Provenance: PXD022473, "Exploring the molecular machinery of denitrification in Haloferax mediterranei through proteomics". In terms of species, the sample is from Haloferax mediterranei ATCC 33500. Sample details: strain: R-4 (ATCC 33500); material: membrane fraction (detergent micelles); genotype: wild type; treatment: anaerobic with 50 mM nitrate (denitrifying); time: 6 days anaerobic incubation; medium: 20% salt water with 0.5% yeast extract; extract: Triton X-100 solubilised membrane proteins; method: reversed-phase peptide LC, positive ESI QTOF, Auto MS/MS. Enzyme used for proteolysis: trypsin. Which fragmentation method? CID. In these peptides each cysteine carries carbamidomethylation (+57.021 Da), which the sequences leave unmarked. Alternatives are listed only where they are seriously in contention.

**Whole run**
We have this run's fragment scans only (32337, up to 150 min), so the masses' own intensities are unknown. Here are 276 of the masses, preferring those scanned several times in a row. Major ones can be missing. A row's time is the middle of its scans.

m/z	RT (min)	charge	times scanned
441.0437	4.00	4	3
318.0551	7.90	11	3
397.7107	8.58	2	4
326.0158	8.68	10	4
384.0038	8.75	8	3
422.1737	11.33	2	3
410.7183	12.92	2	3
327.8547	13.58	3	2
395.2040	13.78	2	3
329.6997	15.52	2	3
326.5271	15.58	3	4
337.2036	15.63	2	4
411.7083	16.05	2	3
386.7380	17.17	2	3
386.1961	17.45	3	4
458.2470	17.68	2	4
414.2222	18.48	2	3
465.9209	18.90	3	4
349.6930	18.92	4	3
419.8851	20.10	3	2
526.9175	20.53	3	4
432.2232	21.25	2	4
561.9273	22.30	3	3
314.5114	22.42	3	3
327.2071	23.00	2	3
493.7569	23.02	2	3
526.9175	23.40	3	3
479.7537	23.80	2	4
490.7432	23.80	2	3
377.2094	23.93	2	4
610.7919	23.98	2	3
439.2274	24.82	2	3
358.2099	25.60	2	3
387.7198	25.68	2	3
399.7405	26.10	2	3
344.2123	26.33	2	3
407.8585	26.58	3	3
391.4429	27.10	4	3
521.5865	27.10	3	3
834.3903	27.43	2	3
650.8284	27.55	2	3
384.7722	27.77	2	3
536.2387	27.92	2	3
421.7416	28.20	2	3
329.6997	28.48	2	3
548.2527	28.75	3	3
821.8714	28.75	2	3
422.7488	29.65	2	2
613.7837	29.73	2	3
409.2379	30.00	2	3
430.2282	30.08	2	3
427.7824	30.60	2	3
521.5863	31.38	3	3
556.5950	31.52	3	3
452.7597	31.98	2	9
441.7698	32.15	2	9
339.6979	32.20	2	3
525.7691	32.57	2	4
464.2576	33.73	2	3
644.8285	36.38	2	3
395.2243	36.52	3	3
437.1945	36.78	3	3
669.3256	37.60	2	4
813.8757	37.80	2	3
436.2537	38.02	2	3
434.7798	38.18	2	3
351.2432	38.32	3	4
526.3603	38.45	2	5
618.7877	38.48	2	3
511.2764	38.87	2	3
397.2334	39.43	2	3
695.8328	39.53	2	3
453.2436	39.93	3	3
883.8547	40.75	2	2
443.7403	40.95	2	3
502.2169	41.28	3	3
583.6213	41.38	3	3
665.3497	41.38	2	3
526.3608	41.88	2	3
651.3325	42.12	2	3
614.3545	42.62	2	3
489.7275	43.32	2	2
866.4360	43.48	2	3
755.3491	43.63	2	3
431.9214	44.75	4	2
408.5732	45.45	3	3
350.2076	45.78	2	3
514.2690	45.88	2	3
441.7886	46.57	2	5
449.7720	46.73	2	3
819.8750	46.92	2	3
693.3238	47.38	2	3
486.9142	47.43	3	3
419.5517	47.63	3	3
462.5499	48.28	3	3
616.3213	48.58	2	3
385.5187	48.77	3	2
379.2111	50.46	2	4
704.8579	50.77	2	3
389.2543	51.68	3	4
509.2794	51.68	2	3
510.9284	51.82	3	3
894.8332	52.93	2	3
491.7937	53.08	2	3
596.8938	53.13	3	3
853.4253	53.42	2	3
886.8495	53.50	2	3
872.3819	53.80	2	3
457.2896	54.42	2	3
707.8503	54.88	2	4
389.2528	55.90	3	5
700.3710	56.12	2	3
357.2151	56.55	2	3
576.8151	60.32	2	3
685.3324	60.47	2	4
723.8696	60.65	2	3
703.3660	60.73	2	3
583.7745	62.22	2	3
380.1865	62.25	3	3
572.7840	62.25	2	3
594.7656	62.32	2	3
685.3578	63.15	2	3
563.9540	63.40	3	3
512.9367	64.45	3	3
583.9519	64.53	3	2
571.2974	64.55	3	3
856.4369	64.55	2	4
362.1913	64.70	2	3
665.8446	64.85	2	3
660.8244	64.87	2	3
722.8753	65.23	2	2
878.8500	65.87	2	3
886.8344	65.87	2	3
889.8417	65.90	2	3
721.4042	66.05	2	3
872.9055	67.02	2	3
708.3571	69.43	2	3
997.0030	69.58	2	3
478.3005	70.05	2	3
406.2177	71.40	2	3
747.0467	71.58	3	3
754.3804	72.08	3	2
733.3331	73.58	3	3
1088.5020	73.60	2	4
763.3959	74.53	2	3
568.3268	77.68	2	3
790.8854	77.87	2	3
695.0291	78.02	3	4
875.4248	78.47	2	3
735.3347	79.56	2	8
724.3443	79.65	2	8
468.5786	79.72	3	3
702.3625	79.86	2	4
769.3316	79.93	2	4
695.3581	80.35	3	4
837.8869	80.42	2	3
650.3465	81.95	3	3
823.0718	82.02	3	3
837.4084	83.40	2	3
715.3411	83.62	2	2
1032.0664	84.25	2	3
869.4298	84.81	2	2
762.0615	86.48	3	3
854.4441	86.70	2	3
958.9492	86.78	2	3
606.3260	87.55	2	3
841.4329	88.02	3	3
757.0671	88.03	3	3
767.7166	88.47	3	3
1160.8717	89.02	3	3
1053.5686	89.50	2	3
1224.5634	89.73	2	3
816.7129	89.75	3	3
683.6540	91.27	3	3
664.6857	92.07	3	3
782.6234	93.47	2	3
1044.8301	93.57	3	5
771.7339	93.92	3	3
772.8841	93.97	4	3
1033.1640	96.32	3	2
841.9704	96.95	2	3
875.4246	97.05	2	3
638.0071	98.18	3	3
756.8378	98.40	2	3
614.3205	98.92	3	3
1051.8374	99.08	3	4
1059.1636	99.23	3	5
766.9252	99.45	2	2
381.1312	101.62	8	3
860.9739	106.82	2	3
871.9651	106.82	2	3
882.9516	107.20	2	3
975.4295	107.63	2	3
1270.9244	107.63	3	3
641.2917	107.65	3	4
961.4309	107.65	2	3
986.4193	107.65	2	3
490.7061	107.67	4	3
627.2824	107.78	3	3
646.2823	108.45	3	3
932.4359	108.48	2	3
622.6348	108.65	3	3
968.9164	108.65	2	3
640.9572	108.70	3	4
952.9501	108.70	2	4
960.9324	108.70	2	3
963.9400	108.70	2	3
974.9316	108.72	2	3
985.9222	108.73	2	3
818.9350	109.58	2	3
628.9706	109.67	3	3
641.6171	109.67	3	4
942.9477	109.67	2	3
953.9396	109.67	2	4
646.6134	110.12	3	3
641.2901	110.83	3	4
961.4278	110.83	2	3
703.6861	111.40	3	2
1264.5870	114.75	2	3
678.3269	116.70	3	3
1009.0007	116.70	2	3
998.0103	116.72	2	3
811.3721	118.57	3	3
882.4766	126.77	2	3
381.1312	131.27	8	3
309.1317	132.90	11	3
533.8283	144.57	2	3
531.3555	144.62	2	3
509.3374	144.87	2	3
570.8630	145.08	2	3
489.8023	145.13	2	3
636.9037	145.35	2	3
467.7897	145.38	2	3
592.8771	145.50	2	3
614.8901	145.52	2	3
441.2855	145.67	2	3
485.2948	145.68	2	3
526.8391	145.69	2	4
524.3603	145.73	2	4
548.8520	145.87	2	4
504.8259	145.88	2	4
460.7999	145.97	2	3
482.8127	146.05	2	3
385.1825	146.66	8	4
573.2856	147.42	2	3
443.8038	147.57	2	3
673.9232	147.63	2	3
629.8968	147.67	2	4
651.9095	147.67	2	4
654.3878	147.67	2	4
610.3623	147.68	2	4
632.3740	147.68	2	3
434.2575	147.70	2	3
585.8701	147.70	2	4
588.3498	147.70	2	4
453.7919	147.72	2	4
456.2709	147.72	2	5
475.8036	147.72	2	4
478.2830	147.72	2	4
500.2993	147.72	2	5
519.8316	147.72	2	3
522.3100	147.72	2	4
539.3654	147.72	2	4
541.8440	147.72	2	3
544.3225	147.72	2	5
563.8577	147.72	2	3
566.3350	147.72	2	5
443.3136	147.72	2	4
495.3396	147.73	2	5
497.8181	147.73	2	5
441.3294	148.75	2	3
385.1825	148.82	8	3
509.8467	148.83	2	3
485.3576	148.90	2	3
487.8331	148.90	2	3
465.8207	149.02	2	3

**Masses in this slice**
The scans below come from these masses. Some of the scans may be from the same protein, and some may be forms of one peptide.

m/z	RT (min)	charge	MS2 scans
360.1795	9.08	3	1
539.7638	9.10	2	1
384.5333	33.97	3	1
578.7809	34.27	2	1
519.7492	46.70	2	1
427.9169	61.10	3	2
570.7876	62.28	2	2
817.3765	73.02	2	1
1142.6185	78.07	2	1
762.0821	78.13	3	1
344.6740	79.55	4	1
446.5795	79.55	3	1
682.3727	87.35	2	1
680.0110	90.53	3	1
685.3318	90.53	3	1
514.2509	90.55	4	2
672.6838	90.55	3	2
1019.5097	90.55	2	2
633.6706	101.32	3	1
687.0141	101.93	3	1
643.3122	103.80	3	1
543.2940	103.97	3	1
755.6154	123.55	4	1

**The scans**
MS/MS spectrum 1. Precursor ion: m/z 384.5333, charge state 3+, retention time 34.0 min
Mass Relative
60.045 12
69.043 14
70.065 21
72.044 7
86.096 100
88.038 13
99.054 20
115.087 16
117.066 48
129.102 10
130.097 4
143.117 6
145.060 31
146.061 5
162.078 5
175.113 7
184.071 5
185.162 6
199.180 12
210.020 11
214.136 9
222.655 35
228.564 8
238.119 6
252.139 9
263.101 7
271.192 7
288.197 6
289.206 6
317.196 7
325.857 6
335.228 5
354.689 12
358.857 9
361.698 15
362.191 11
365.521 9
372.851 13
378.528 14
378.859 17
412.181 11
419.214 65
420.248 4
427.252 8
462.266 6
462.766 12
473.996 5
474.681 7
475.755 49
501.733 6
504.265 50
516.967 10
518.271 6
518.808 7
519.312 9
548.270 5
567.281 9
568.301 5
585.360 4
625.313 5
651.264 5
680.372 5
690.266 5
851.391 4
Peptide: GSGIDYDLRR, secure
From: NADH dehydrogenase, subunit CD (Ubiquinone) (nuoCD, I3R386)
Interpreted peaks: 60.045 imm(S), 86.096 imm(L/I), 88.038 imm(D), 117.066 a2, 145.060 b2, 184.071 b3-18, 222.655 y3^2, 361.698 y5^2, 365.521 y9^3, 378.528 precursor-18^3, 378.859 precursor-17^3, 412.181 b5-18, 419.214 y6^2, 475.755 y7^2, 504.265 y8^2, 690.266 b7-18

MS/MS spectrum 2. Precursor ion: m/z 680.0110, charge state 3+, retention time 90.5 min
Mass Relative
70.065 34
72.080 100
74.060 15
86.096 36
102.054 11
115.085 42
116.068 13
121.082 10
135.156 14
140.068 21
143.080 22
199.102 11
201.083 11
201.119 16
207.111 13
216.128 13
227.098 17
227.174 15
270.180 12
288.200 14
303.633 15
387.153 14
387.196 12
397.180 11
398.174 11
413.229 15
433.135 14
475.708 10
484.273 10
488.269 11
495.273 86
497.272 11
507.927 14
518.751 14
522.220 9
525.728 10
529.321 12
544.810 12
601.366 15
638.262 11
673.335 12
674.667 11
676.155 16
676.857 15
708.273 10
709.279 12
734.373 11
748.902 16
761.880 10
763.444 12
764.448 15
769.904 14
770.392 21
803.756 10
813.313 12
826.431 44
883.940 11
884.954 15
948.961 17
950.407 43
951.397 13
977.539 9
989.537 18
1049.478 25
Peptide: AAEDLADIEVPEYAQIIR + a sodium ion in place of a proton (+21.982 Da) (site open), probable
From: NADH dehydrogenase, subunit CD (Ubiquinone) (nuoCD, I3R386)
Interpreted peaks: 70.065 imm(P), 72.080 imm(V), 86.096 imm(L/I), 102.054 imm(E), 115.085 a2, 143.080 b2, 227.174 internal-II, 288.200 y2, 387.153 b4, 495.273 y8^2, 544.810 y9^2, 676.857 y11^2, 734.373 y12^2, 763.444 y6, 769.904 y13^2, 826.431 y14^2, 883.940 y15^2, 950.407 b9, 989.537 y8, 1049.478 b10

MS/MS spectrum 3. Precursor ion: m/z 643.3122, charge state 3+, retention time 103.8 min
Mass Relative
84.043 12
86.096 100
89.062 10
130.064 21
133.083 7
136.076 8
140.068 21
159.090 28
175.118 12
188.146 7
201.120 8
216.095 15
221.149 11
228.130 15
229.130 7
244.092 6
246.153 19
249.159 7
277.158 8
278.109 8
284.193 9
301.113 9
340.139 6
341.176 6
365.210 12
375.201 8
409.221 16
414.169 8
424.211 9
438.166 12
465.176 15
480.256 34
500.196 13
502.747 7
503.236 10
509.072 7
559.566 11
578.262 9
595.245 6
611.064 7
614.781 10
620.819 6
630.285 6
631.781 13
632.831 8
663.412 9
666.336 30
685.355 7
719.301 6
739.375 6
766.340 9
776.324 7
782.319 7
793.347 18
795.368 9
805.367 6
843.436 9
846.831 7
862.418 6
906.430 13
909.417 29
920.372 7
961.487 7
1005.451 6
Peptide: WDYISAGLLNEWAYAR, probable
From: NADH dehydrogenase, subunit CD (Ubiquinone) (nuoCD, I3R386)
Interpreted peaks: 84.043 imm(E-18), 86.096 imm(L/I), 136.076 imm(Y), 159.090 imm(W), 175.118 y1, 216.095 internal-SAG, 229.130 y2-17, 244.092 internal-NE, 246.153 y2, 409.221 y3, 465.176 b3, 480.256 y4, 502.747 y8-18^2, 503.236 y8-17^2, 578.262 b4, 666.336 y5, 793.347 b7, 795.368 y6, 862.418 y15-18^2, 906.430 b8, 909.417 y7

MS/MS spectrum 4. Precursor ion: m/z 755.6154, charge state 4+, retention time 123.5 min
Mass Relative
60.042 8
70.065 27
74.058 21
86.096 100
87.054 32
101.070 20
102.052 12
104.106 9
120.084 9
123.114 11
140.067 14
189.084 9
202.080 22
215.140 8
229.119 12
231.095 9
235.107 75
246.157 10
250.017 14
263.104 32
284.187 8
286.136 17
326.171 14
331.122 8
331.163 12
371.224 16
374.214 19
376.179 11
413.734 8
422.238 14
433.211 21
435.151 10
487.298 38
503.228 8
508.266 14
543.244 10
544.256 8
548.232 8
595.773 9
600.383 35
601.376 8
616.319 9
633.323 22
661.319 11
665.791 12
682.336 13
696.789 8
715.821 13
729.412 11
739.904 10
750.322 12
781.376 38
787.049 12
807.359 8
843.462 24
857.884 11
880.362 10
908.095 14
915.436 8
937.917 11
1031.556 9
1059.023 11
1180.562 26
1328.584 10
Peptide: DFLDGLPEALEEYHDMITSNEILQAR, probable
From: NADH dehydrogenase, subunit CD (Ubiquinone) (nuoCD, I3R386)
Interpreted peaks: 70.065 imm(P), 86.096 imm(L/I), 101.070 imm(Q), 120.084 imm(F), 215.140 internal-IT, 229.119 internal-LD, 235.107 a2, 246.157 y2, 263.104 b2, 331.122 internal-SNE, 374.214 y3, 422.238 y7^2, 433.211 internal-FLDG, 487.298 y4, 548.232 b5, 600.383 y5, 633.323 a6, 661.319 b6, 787.049 y20^3, 843.462 y7, 1031.556 y9

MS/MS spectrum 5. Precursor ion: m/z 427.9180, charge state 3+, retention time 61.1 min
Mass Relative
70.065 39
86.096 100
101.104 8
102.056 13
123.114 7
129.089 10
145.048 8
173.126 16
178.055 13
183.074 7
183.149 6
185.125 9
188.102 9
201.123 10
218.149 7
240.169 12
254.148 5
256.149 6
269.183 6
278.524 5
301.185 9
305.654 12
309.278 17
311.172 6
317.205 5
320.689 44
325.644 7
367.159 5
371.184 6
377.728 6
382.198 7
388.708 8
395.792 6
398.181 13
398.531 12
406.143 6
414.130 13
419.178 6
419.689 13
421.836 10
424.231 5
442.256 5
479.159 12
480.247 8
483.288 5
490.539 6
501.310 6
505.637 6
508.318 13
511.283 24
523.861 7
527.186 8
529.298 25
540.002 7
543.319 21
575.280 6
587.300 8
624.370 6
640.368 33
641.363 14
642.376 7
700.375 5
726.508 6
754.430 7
Peptide: TVGTGILPPEVAK, probable
From: NADH dehydrogenase, subunit CD (Ubiquinone) (nuoCD, I3R386)
Interpreted peaks: 70.065 imm(P), 86.096 imm(L/I), 102.056 imm(E), 173.126 a2, 201.123 b2, 218.149 y2, 320.689 y6^2, 511.283 b6-18, 529.298 b6, 543.319 y5, 624.370 b7-18, 640.368 y6, 642.376 b7

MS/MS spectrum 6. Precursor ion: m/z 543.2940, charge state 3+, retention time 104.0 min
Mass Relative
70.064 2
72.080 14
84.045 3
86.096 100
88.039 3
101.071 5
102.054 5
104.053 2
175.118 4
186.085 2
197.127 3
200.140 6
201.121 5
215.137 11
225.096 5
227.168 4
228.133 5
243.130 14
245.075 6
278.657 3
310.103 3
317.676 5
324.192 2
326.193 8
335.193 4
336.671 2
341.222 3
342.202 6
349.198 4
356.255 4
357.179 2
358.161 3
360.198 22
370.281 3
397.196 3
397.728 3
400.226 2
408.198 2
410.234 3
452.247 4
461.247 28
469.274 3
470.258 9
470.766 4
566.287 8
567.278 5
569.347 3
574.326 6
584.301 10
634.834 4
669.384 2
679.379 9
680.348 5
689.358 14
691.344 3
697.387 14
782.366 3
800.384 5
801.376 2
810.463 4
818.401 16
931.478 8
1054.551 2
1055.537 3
Peptide: EIVQNILEDLTGQR, uncertain or ELVQNILEDLTGQR, uncertain
From: NADH dehydrogenase, subunit CD (Ubiquinone) (nuoCD, I3R386)
Interpreted peaks, taking the likeliest candidate: 72.080 imm(V), 84.045 imm(E-18), 86.096 imm(L/I), 88.039 imm(D), 101.071 imm(Q), 102.054 a1, 175.118 y1, 186.085 internal-GQ, 200.140 internal-VQ-28, 215.137 a2, 228.133 internal-VQ, 243.130 b2, 245.075 internal-ED, 324.192 b3-18, 336.671 y6-17^2, 342.202 b3, 358.161 internal-LED, 360.198 y3, 452.247 b4-18, 461.247 y4, 469.274 internal-QNIL, 470.258 b4, 566.287 b5-18, 567.278 b5-17, 574.326 y5, 584.301 b5, 634.834 y11-18^2, 679.379 b6-18, 680.348 b6-17, 689.358 y6, 697.387 b6, 800.384 y7-18, 801.376 y7-17, 810.463 b7, 818.401 y7, 931.478 y8, 1054.551 b9

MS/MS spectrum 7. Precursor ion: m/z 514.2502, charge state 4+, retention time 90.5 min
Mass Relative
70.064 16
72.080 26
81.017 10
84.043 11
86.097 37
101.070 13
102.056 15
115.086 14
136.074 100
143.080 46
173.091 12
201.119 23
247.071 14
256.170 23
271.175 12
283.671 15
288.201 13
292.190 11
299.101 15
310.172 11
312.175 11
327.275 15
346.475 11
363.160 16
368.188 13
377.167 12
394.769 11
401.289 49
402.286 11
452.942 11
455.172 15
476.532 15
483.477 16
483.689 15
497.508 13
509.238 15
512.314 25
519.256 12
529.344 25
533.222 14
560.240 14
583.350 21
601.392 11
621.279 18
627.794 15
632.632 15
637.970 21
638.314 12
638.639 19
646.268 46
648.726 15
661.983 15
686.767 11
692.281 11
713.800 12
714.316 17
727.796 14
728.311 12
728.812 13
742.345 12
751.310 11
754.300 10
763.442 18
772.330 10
Peptide: AAEDLADIEVPEYAQIIR, carrying a calcium ion in place of two protons (+37.947 Da) at an undetermined site, uncertain
From: NADH dehydrogenase, subunit CD (Ubiquinone) (nuoCD, I3R386), if the peptide is right
Interpreted peaks: 70.064 imm(P), 72.080 imm(V), 84.043 imm(E-18), 86.097 imm(L/I), 101.070 imm(Q), 102.056 imm(E), 115.086 a2, 136.074 imm(Y), 143.080 b2, 271.175 y2-17, 288.201 y2, 401.289 y3, 512.314 y4-17, 529.344 y4, 583.350 y5-17, 742.345 y12^2, 763.442 y6

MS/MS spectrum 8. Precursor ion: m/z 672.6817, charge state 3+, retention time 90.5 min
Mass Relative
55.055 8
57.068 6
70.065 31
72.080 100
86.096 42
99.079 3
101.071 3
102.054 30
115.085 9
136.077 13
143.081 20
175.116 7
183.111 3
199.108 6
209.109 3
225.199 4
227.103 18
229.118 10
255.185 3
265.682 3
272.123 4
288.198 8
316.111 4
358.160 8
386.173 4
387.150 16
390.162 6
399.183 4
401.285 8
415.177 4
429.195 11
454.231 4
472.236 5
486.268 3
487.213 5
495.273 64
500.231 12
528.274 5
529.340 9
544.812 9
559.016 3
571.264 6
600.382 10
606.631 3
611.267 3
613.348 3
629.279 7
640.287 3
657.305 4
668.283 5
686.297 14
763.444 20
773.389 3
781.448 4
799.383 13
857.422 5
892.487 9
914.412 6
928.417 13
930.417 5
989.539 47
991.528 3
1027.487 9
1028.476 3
Compared with scan 2, the neutral mass is about 21.99 Da lighter. Recurring here: scan 2's b2, b4, y2, y6, y8, y8^2 and y9^2. Shifted by that mass: scan 2's b9 to 928.417, b10 to 1027.487.
Peptide: AAEDLADIEVPEYAQIIR, secure
From: NADH dehydrogenase, subunit CD (Ubiquinone) (nuoCD, I3R386)
Interpreted peaks: 70.065 imm(P), 72.080 imm(V), 86.096 imm(L/I), 101.071 imm(Q), 102.054 imm(E), 115.085 a2, 136.077 imm(Y), 143.081 b2, 175.116 y1, 199.108 internal-PE-28, 227.103 internal-PE, 229.118 internal-DL, 272.123 b3, 288.198 y2, 316.111 internal-AED, 358.160 internal-EDL, 387.150 b4, 390.162 internal-PEY, 401.285 y3, 415.177 internal-DLAD, 429.195 internal-AEDL, 472.236 a5, 486.268 y8-18^2, 495.273 y8^2, 500.231 b5, 529.340 y4, 544.812 y9^2, 571.264 b6, 600.382 y5, 668.283 b7-18, 686.297 b7, 763.444 y6, 799.383 b8, 892.487 y7, 928.417 b9, 989.539 y8, 1027.487 b10

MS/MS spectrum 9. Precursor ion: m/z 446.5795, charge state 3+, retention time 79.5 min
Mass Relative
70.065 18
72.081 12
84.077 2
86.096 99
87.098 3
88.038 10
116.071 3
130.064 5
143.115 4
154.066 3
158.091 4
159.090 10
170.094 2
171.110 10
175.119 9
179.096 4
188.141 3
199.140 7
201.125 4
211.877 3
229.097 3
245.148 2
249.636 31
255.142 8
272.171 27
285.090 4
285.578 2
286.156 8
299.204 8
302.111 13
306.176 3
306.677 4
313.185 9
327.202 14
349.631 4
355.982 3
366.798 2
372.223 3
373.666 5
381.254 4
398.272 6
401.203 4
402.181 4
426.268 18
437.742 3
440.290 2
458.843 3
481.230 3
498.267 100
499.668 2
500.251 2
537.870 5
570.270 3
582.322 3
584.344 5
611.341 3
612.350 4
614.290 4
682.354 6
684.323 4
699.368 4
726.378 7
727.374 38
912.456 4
Peptide: LGGVVWDLPEPR, secure
From: NADH dehydrogenase, subunit CD (Ubiquinone) (nuoCD, I3R386)
Interpreted peaks: 70.065 imm(P), 72.081 imm(V), 86.096 imm(L/I), 88.038 imm(D), 143.115 a2, 158.091 y1-17, 159.090 imm(W), 171.110 b2, 175.119 y1, 249.636 y4^2, 255.142 y2-17, 272.171 y2, 286.156 internal-VW, 299.204 a4, 302.111 internal-WD, 306.176 y5^2, 313.185 internal-GGVV, 327.202 b4, 398.272 a5, 426.268 b5, 498.267 y4, 500.251 internal-VVWD, 611.341 y5, 612.350 b6, 726.378 y6, 727.374 b7, 912.456 y7

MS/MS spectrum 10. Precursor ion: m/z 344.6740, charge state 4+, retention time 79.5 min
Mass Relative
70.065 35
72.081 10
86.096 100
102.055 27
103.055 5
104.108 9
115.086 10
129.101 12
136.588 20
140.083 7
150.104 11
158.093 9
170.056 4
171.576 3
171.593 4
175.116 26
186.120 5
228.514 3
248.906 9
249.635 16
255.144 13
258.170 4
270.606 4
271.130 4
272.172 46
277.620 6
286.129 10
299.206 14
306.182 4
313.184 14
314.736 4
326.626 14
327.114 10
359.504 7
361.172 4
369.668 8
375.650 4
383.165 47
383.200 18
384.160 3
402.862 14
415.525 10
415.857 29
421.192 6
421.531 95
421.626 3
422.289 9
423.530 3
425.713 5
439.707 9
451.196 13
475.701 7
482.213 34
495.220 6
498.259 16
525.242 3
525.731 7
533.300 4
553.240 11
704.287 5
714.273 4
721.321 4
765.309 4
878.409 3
Compared with scan 9, this peptide measures about 37.95 Da heavier. Recurring here: scan 9's y1, y2, y4, y4^2 and y5^2. Shifted by that mass: scan 9's b7 to 765.309.
Peptide: LGGVVWDLPEPR, carrying a calcium ion in place of two protons (+37.947 Da) at an undetermined site, probable
From: NADH dehydrogenase, subunit CD (Ubiquinone) (nuoCD, I3R386)
Interpreted peaks: 70.065 imm(P), 72.081 imm(V), 86.096 imm(L/I), 102.055 imm(E), 136.588 y2^2, 158.093 y1-17, 175.116 y1, 249.635 y4^2, 255.144 y2-17, 272.172 y2, 306.182 y5^2, 313.184 internal-GGVV, 383.200 y3-18, 475.701 y7^2, 498.259 y4, 525.242 y8^2, 765.309 b7, 878.409 b8

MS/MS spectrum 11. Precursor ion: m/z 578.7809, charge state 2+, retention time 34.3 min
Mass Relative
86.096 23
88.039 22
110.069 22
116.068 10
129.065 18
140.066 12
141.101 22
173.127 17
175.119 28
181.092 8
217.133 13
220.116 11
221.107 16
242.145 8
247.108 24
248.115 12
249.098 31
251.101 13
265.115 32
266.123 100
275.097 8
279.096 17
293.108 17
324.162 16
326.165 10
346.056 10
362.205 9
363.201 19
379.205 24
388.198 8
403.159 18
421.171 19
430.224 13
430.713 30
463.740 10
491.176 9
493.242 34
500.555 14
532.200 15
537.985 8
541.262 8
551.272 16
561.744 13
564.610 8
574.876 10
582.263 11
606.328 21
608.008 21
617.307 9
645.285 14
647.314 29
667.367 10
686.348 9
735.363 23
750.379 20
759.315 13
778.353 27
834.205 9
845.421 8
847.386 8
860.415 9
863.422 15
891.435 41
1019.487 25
Peptide: HQIMPYPDR, secure
From: NADH dehydrogenase, subunit CD (Ubiquinone) (nuoCD, I3R386)
Interpreted peaks: 86.096 imm(L/I), 88.039 imm(D), 110.069 imm(H), 175.119 y1, 248.115 b2-18, 249.098 b2-17, 266.123 b2, 324.162 y5^2, 379.205 b3, 647.314 y5, 778.353 y6, 891.435 y7, 1019.487 y8

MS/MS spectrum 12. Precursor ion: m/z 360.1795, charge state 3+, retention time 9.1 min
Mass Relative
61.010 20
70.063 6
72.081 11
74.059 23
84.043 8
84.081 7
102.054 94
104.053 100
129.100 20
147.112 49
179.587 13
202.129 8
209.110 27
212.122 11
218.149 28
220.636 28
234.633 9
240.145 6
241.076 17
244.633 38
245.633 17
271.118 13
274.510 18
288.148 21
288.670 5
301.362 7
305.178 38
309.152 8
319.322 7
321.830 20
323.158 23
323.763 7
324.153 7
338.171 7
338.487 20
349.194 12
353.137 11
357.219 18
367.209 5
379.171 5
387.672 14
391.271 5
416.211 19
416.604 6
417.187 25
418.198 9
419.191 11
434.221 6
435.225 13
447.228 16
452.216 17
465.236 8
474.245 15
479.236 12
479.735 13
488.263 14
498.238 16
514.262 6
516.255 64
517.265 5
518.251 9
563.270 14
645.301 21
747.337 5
Peptide: MREVEESAK, secure
From: NADH dehydrogenase, subunit CD (Ubiquinone) (nuoCD, I3R386)
Interpreted peaks: 72.081 imm(V), 74.059 y1^2, 84.043 imm(E-18), 84.081 imm(K-17), 102.054 imm(E), 104.053 imm(M), 129.100 y1-18, 147.112 y1, 218.149 y2, 271.118 b2-17, 288.148 b2, 305.178 y3, 323.158 b5^2, 387.672 b6^2, 416.211 y4-18, 417.187 b3, 434.221 y4, 465.236 y8-18^2, 474.245 y8^2, 488.263 a4, 514.262 internal-REVE, 516.255 b4, 563.270 y5, 645.301 b5

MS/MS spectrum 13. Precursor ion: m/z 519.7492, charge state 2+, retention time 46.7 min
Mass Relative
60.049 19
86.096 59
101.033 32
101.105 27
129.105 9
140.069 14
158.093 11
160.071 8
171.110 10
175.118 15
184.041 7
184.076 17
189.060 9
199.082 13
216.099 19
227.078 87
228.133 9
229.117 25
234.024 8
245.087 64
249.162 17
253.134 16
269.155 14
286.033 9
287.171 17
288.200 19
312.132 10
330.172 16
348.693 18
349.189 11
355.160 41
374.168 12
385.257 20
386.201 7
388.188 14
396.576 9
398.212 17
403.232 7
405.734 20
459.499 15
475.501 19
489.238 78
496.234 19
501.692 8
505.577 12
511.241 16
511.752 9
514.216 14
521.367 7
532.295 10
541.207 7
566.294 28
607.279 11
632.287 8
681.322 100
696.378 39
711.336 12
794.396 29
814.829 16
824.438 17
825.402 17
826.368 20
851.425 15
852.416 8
Peptide: (+43.01)-GSGIDYDLR, probable
From: NADH dehydrogenase, subunit CD (Ubiquinone) (nuoCD, I3R386)
Interpreted peaks: 86.096 imm(L/I), 101.033 b1, 158.093 y1-17, 160.071 a2, 175.118 y1, 227.078 b3-18, 245.087 b3, 288.200 y2, 386.201 y3-17, 403.232 y3, 511.241 precursor-17^2, 566.294 y4, 681.322 y5, 794.396 y6, 851.425 y7

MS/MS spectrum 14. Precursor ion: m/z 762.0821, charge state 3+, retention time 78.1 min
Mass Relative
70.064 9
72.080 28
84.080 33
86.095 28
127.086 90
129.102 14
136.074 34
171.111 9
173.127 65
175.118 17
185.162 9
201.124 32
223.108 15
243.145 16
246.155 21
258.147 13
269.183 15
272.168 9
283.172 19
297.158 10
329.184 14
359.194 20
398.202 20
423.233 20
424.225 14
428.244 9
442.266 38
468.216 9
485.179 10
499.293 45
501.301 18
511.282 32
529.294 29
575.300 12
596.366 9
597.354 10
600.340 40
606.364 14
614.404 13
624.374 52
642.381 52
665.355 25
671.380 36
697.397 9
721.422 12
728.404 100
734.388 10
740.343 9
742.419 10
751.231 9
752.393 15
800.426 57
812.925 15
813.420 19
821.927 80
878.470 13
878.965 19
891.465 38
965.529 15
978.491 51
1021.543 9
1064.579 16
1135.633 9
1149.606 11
Compared with scan 5, this peptide measures about 1002.49 Da heavier. The peaks in common include scan 5's b2, b6 and b7. Moved by the same mass, divided by the ion's charge: that scan's y6^2 to 821.927 (y16^2 here).
Peptide: TVGTGILPPEVAK(+43.01)SYGATGPVAR, probable
From: NADH dehydrogenase, subunit CD (Ubiquinone) (nuoCD, I3R386)
Interpreted peaks: 70.064 imm(P), 72.080 imm(V), 86.095 imm(L/I), 136.074 imm(Y), 171.111 internal-GI, 173.127 a2, 175.118 y1, 201.124 b2, 243.145 internal-AK(+43.01), 246.155 y2, 258.147 b3, 359.194 b4, 398.202 b5-18, 499.293 y5, 501.301 a6, 511.282 b6-18, 529.294 b6, 575.300 y11^2, 600.340 y6, 624.374 b7-18, 642.381 b7, 665.355 internal-PPEVAK(+43.01), 671.380 y7, 697.397 b14^2, 721.422 b8-18, 728.404 y8, 812.925 y16-18^2, 813.420 y16-17^2, 821.927 y16^2, 878.470 y17^2, 878.965 y17^2 M+1, 891.465 y9, 965.529 b10, 978.491 y10, 1064.579 b11, 1135.633 b12, 1149.606 y11

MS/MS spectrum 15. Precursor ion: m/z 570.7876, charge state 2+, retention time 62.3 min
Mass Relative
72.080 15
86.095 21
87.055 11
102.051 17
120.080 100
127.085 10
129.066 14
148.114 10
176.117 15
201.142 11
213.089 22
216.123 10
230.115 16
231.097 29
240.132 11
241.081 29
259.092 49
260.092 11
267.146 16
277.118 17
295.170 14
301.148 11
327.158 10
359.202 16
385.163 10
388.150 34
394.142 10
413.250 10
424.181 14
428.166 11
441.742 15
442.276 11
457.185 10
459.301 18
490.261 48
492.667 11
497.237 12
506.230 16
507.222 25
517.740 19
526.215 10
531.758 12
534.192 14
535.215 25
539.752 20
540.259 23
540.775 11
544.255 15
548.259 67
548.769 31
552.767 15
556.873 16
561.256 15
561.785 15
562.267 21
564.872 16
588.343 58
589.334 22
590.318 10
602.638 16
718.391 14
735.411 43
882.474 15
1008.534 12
Peptide: EEFFEK(+43.01)IR, probable
From: NADH dehydrogenase, subunit CD (Ubiquinone) (nuoCD, I3R386)
Interpreted peaks: 86.095 imm(L/I), 120.080 imm(F), 231.097 a2, 241.081 b2-18, 259.092 b2, 277.118 internal-EF, 301.148 internal-EK(+43.01), 359.202 y5-18^2, 388.150 b3-18, 424.181 internal-EFF, 441.742 y6^2, 442.276 y3-17, 459.301 y3, 535.215 b4-18, 561.785 precursor-18^2, 562.267 precursor-17^2, 588.343 y4, 718.391 y5-17, 735.411 y5, 882.474 y6

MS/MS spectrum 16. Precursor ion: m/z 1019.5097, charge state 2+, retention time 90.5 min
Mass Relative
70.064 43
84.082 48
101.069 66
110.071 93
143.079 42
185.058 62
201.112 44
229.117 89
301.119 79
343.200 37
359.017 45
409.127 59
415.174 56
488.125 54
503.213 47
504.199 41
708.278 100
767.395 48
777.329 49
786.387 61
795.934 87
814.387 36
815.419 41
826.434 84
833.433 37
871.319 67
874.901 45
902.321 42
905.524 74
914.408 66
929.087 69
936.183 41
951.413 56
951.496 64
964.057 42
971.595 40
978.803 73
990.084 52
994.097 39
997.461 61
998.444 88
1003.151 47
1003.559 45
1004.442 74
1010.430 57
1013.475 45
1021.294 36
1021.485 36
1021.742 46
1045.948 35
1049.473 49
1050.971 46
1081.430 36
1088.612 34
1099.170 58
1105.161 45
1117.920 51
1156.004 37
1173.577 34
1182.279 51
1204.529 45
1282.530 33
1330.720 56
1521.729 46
Peptide: AAEDLADIEVPEYAQIIR with a sodium ion in place of a proton (+21.982 Da) (unlocalised), uncertain
From: NADH dehydrogenase, subunit CD (Ubiquinone) (nuoCD, I3R386), if the peptide is right
Interpreted peaks: 70.064 imm(P), 101.069 imm(Q), 143.079 b2, 409.127 b4, 504.199 b5-18, 708.278 b7, 1049.473 b10, 1088.612 y9, 1330.720 y11

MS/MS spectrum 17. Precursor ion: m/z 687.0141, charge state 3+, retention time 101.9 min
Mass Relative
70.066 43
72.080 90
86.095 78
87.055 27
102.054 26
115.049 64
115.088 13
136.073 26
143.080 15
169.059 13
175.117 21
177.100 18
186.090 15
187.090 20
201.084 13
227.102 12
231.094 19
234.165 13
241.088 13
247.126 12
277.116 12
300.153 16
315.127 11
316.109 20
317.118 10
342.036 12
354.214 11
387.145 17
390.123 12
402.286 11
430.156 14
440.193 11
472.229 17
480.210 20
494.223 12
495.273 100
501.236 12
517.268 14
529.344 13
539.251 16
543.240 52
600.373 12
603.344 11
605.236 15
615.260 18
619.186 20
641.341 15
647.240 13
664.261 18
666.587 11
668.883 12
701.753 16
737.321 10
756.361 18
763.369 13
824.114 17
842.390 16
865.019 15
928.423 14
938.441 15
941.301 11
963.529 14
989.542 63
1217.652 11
Against scan 8, the neutral mass is about 43.00 Da heavier. Recurring here: scan 8's y1, y4, y5, y8 and y8^2. Moved by the same mass: that scan's b3 to 315.127, b4 to 430.156, b5 to 543.240, b8 to 842.390.
Peptide: (+43.01)-AAEDLADIEVPEYAQIIR, probable
From: NADH dehydrogenase, subunit CD (Ubiquinone) (nuoCD, I3R386)
Interpreted peaks: 70.066 imm(P), 72.080 imm(V), 86.095 imm(L/I), 87.055 a1, 102.054 imm(E), 115.049 b1, 136.073 imm(Y), 175.117 y1, 186.090 b2, 227.102 internal-PE, 300.153 internal-DLA, 315.127 b3, 430.156 b4, 495.273 y8^2, 529.344 y4, 543.240 b5, 600.373 y5, 842.390 b8, 989.542 y8, 1217.652 y10

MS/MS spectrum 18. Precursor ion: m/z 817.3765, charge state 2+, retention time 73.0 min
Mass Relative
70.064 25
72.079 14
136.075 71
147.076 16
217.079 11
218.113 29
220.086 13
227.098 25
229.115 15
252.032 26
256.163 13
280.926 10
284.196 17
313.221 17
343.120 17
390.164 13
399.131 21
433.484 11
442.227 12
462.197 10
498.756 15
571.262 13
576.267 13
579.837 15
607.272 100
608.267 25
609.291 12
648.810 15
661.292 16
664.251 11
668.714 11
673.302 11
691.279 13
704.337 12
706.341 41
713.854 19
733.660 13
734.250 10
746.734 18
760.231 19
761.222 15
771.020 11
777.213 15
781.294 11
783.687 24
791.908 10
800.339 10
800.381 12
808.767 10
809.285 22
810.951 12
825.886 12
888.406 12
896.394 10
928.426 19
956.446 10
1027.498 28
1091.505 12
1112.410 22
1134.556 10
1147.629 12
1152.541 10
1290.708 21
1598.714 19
Peptide: AAEDLADIEVPEYAQ, uncertain
From: NADH dehydrogenase, subunit CD (Ubiquinone) (nuoCD, I3R386), if the peptide is right
Interpreted peaks: 70.064 imm(P), 72.079 imm(V), 136.075 imm(Y), 147.076 y1, 218.113 y2, 390.164 internal-PEY, 607.272 y5, 706.341 y6, 928.426 b9, 1027.498 b10

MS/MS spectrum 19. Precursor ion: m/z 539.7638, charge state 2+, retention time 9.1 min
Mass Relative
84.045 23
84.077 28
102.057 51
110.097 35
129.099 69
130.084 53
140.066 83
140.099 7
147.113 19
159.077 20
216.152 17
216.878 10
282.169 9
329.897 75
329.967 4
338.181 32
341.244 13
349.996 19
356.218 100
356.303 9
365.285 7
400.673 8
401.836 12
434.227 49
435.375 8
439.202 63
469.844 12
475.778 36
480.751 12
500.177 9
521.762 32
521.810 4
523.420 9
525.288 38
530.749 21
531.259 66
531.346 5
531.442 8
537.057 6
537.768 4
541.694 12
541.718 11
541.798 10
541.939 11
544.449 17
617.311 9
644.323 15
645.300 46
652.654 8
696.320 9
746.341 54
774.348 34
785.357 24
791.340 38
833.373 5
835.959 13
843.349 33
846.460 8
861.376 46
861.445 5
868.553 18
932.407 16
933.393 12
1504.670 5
The same neutral mass as scan 12, in a different charge state and at about the same time. The peaks in common include scan 12's b5, y1 and y4.
Peptide: MREVEESAK, probable
From: NADH dehydrogenase, subunit CD (Ubiquinone) (nuoCD, I3R386)
Interpreted peaks: 84.045 imm(E-18), 147.113 y1, 434.227 y4, 530.749 precursor-18^2, 531.259 precursor-17^2, 617.311 a5, 644.323 y6-18, 645.300 b5, 774.348 b6, 861.376 b7, 932.407 b8

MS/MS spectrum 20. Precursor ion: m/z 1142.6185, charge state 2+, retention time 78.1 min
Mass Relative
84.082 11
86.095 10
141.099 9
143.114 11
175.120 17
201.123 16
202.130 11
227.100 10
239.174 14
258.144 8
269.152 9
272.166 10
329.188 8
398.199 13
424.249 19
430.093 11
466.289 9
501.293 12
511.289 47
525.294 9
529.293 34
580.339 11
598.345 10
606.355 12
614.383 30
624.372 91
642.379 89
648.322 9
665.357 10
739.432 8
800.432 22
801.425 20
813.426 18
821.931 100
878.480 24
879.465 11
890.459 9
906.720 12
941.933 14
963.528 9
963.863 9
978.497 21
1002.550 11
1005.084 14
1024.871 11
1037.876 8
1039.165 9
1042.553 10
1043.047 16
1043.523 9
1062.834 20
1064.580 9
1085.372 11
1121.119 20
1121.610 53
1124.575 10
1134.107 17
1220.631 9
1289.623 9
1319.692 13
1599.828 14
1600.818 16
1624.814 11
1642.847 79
Same neutral mass and time as scan 14, whose b2, b3, b6, b7, b11, y10, y16^2 and y17^2 are here too. So it is probably the same peptide, although on its own this scan gives no match.
Peptide: unassigned

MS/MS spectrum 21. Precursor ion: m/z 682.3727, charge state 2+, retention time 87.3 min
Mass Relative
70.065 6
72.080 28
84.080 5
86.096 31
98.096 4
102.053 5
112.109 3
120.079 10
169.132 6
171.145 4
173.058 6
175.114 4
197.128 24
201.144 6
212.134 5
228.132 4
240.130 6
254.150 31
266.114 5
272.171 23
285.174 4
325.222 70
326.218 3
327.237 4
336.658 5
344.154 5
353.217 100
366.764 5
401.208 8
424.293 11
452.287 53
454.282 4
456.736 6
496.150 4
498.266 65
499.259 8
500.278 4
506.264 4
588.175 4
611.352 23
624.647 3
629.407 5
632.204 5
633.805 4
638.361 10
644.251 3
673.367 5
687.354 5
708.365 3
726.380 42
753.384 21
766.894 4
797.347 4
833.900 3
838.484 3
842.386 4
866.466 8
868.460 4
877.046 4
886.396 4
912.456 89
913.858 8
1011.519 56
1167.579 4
Compared with scan 9, this peptide measures about 26.01 Da heavier. Recurring here: scan 9's y2, y4, y5, y6 and y7. Moved by the same mass: scan 9's b2 to 197.128, b4 to 353.217, b5 to 452.287, b6 to 638.361, b7 to 753.384.
Peptide: (+26.02)-LGGVVWDLPEPR, probable
From: NADH dehydrogenase, subunit CD (Ubiquinone) (nuoCD, I3R386)
Interpreted peaks: 70.065 imm(P), 72.080 imm(V), 86.096 imm(L/I), 102.053 imm(E), 169.132 a2, 197.128 b2, 254.150 b3, 272.171 y2, 325.222 a4, 353.217 b4, 401.208 y3, 424.293 a5, 452.287 b5, 456.736 y7^2, 498.266 y4, 506.264 y8^2, 611.352 y5, 638.361 b6, 673.367 precursor-18^2, 708.365 y6-18, 726.380 y6, 753.384 b7, 838.484 a8, 866.466 b8, 912.456 y7, 1011.519 y8

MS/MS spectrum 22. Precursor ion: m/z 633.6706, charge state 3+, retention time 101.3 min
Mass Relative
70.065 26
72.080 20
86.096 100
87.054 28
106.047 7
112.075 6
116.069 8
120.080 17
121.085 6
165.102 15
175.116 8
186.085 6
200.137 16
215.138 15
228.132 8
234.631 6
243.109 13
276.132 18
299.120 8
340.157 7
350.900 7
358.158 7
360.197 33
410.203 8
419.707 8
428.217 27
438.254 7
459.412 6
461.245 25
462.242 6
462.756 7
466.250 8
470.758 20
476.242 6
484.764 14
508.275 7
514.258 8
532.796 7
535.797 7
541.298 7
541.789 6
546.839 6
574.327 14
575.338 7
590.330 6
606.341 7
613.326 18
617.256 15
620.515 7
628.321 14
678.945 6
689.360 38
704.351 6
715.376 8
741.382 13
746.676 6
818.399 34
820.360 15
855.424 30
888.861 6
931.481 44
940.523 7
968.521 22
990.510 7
Peptide: DREIVQNILEDLTGQR, uncertain or DRELVQNILEDLTGQR, uncertain
From: NADH dehydrogenase, subunit CD (Ubiquinone) (nuoCD, I3R386)
Interpreted peaks, taking the likeliest candidate: 72.080 imm(V), 86.096 imm(L/I), 87.054 imm(N), 175.116 y1, 186.085 internal-GQ, 200.137 internal-VQ-28, 215.138 internal-LT, 228.132 internal-VQ, 243.109 internal-QN, 358.158 internal-LED, 360.197 y3, 419.707 b7-17^2, 428.217 b7^2, 461.245 y4, 466.250 y8^2, 476.242 b8-17^2, 484.764 b8^2, 514.258 b4, 532.796 b9-17^2, 541.298 b9^2, 574.327 y5, 613.326 b5, 689.360 y6, 741.382 b6, 818.399 y7, 855.424 b7, 931.481 y8, 968.521 b8

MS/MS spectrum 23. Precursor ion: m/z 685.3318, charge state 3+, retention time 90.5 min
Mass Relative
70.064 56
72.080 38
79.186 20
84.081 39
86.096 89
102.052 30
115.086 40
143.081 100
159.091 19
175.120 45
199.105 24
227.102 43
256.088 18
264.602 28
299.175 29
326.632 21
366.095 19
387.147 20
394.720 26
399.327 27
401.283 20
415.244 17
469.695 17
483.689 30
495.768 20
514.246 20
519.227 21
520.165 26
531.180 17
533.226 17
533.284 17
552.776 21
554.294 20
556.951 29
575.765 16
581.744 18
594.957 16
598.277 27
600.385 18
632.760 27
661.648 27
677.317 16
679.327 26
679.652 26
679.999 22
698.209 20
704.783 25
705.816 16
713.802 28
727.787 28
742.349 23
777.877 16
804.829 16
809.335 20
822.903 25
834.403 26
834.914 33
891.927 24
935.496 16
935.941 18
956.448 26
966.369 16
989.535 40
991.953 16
Against scan 8, this peptide measures about 37.95 Da heavier. Recurring here: that scan's b2, b4, y1, y3, y5 and y8. Moved by the same mass: that scan's b9 to 966.369.
Peptide: AAEDLADIEVPEYAQIIR plus a calcium ion in place of two protons (+37.947 Da), site not determined, probable
From: NADH dehydrogenase, subunit CD (Ubiquinone) (nuoCD, I3R386)
Interpreted peaks: 70.064 imm(P), 72.080 imm(V), 86.096 imm(L/I), 115.086 a2, 143.081 b2, 175.120 y1, 387.147 b4, 401.283 y3, 594.957 y15^3, 600.385 y5, 661.648 y17^3, 679.327 precursor-18^3, 679.652 precursor-17^3, 742.349 y12^2, 777.877 y13^2, 834.403 y14^2, 891.927 y15^2, 956.448 y16^2, 966.369 b9, 989.535 y8, 991.953 y17^2

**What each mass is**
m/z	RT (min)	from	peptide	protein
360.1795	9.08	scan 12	MREVEESAK	nuoCD
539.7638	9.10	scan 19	MREVEESAK	nuoCD
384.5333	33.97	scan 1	GSGIDYDLRR	nuoCD
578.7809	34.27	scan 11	HQIMPYPDR	nuoCD
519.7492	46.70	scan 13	(+43.01)-GSGIDYDLR	nuoCD
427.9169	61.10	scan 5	TVGTGILPPEVAK	nuoCD
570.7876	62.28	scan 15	EEFFEK(+43.01)IR	nuoCD
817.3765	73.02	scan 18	AAEDLADIEVPEYAQ (uncertain)	nuoCD, if the peptide is right
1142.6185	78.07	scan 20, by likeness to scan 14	TVGTGILPPEVAK(+43.01)SYGATGPVAR	nuoCD
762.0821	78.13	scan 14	TVGTGILPPEVAK(+43.01)SYGATGPVAR	nuoCD
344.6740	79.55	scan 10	LGGVVWDLPEPR, carrying a calcium ion in place of two protons (+37.947 Da) at an undetermined site	nuoCD
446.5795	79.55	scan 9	LGGVVWDLPEPR	nuoCD
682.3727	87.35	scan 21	(+26.02)-LGGVVWDLPEPR	nuoCD
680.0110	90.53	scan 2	AAEDLADIEVPEYAQIIR + a sodium ion in place of a proton (+21.982 Da) (site open)	nuoCD
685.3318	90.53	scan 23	AAEDLADIEVPEYAQIIR with a calcium ion in place of two protons (+37.947 Da); the site is not settled	nuoCD
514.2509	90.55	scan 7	AAEDLADIEVPEYAQIIR and a calcium ion in place of two protons (+37.947 Da), position not fixed by the fragments (only a guess)	nuoCD, if the peptide is right
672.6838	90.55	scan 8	AAEDLADIEVPEYAQIIR	nuoCD
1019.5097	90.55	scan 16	AAEDLADIEVPEYAQIIR + a sodium ion in place of a proton (+21.982 Da) (site open) (only a guess)	nuoCD, if the peptide is right
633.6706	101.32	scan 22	DREIVQNILEDLTGQR (I or L uncertain)	nuoCD
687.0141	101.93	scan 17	(+43.01)-AAEDLADIEVPEYAQIIR	nuoCD
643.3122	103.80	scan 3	WDYISAGLLNEWAYAR	nuoCD
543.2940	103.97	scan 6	EIVQNILEDLTGQR (I or L uncertain)	nuoCD
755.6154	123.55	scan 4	DFLDGLPEALEEYHDMITSNEILQAR	nuoCD

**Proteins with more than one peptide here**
- Scans 1, 2, 3, 4, 5, 6, 8, 9, 10, 11, 12, 13, 14, 15, 17, 19, 21, 22 and 23: 13 peptides of NADH dehydrogenase, subunit CD (Ubiquinone) (nuoCD, I3R386). These scans cover residues 237-279, 316-331, 339-417 and 447-455 of its 557 residues. Scans 7, 16 and 18 may belong here too.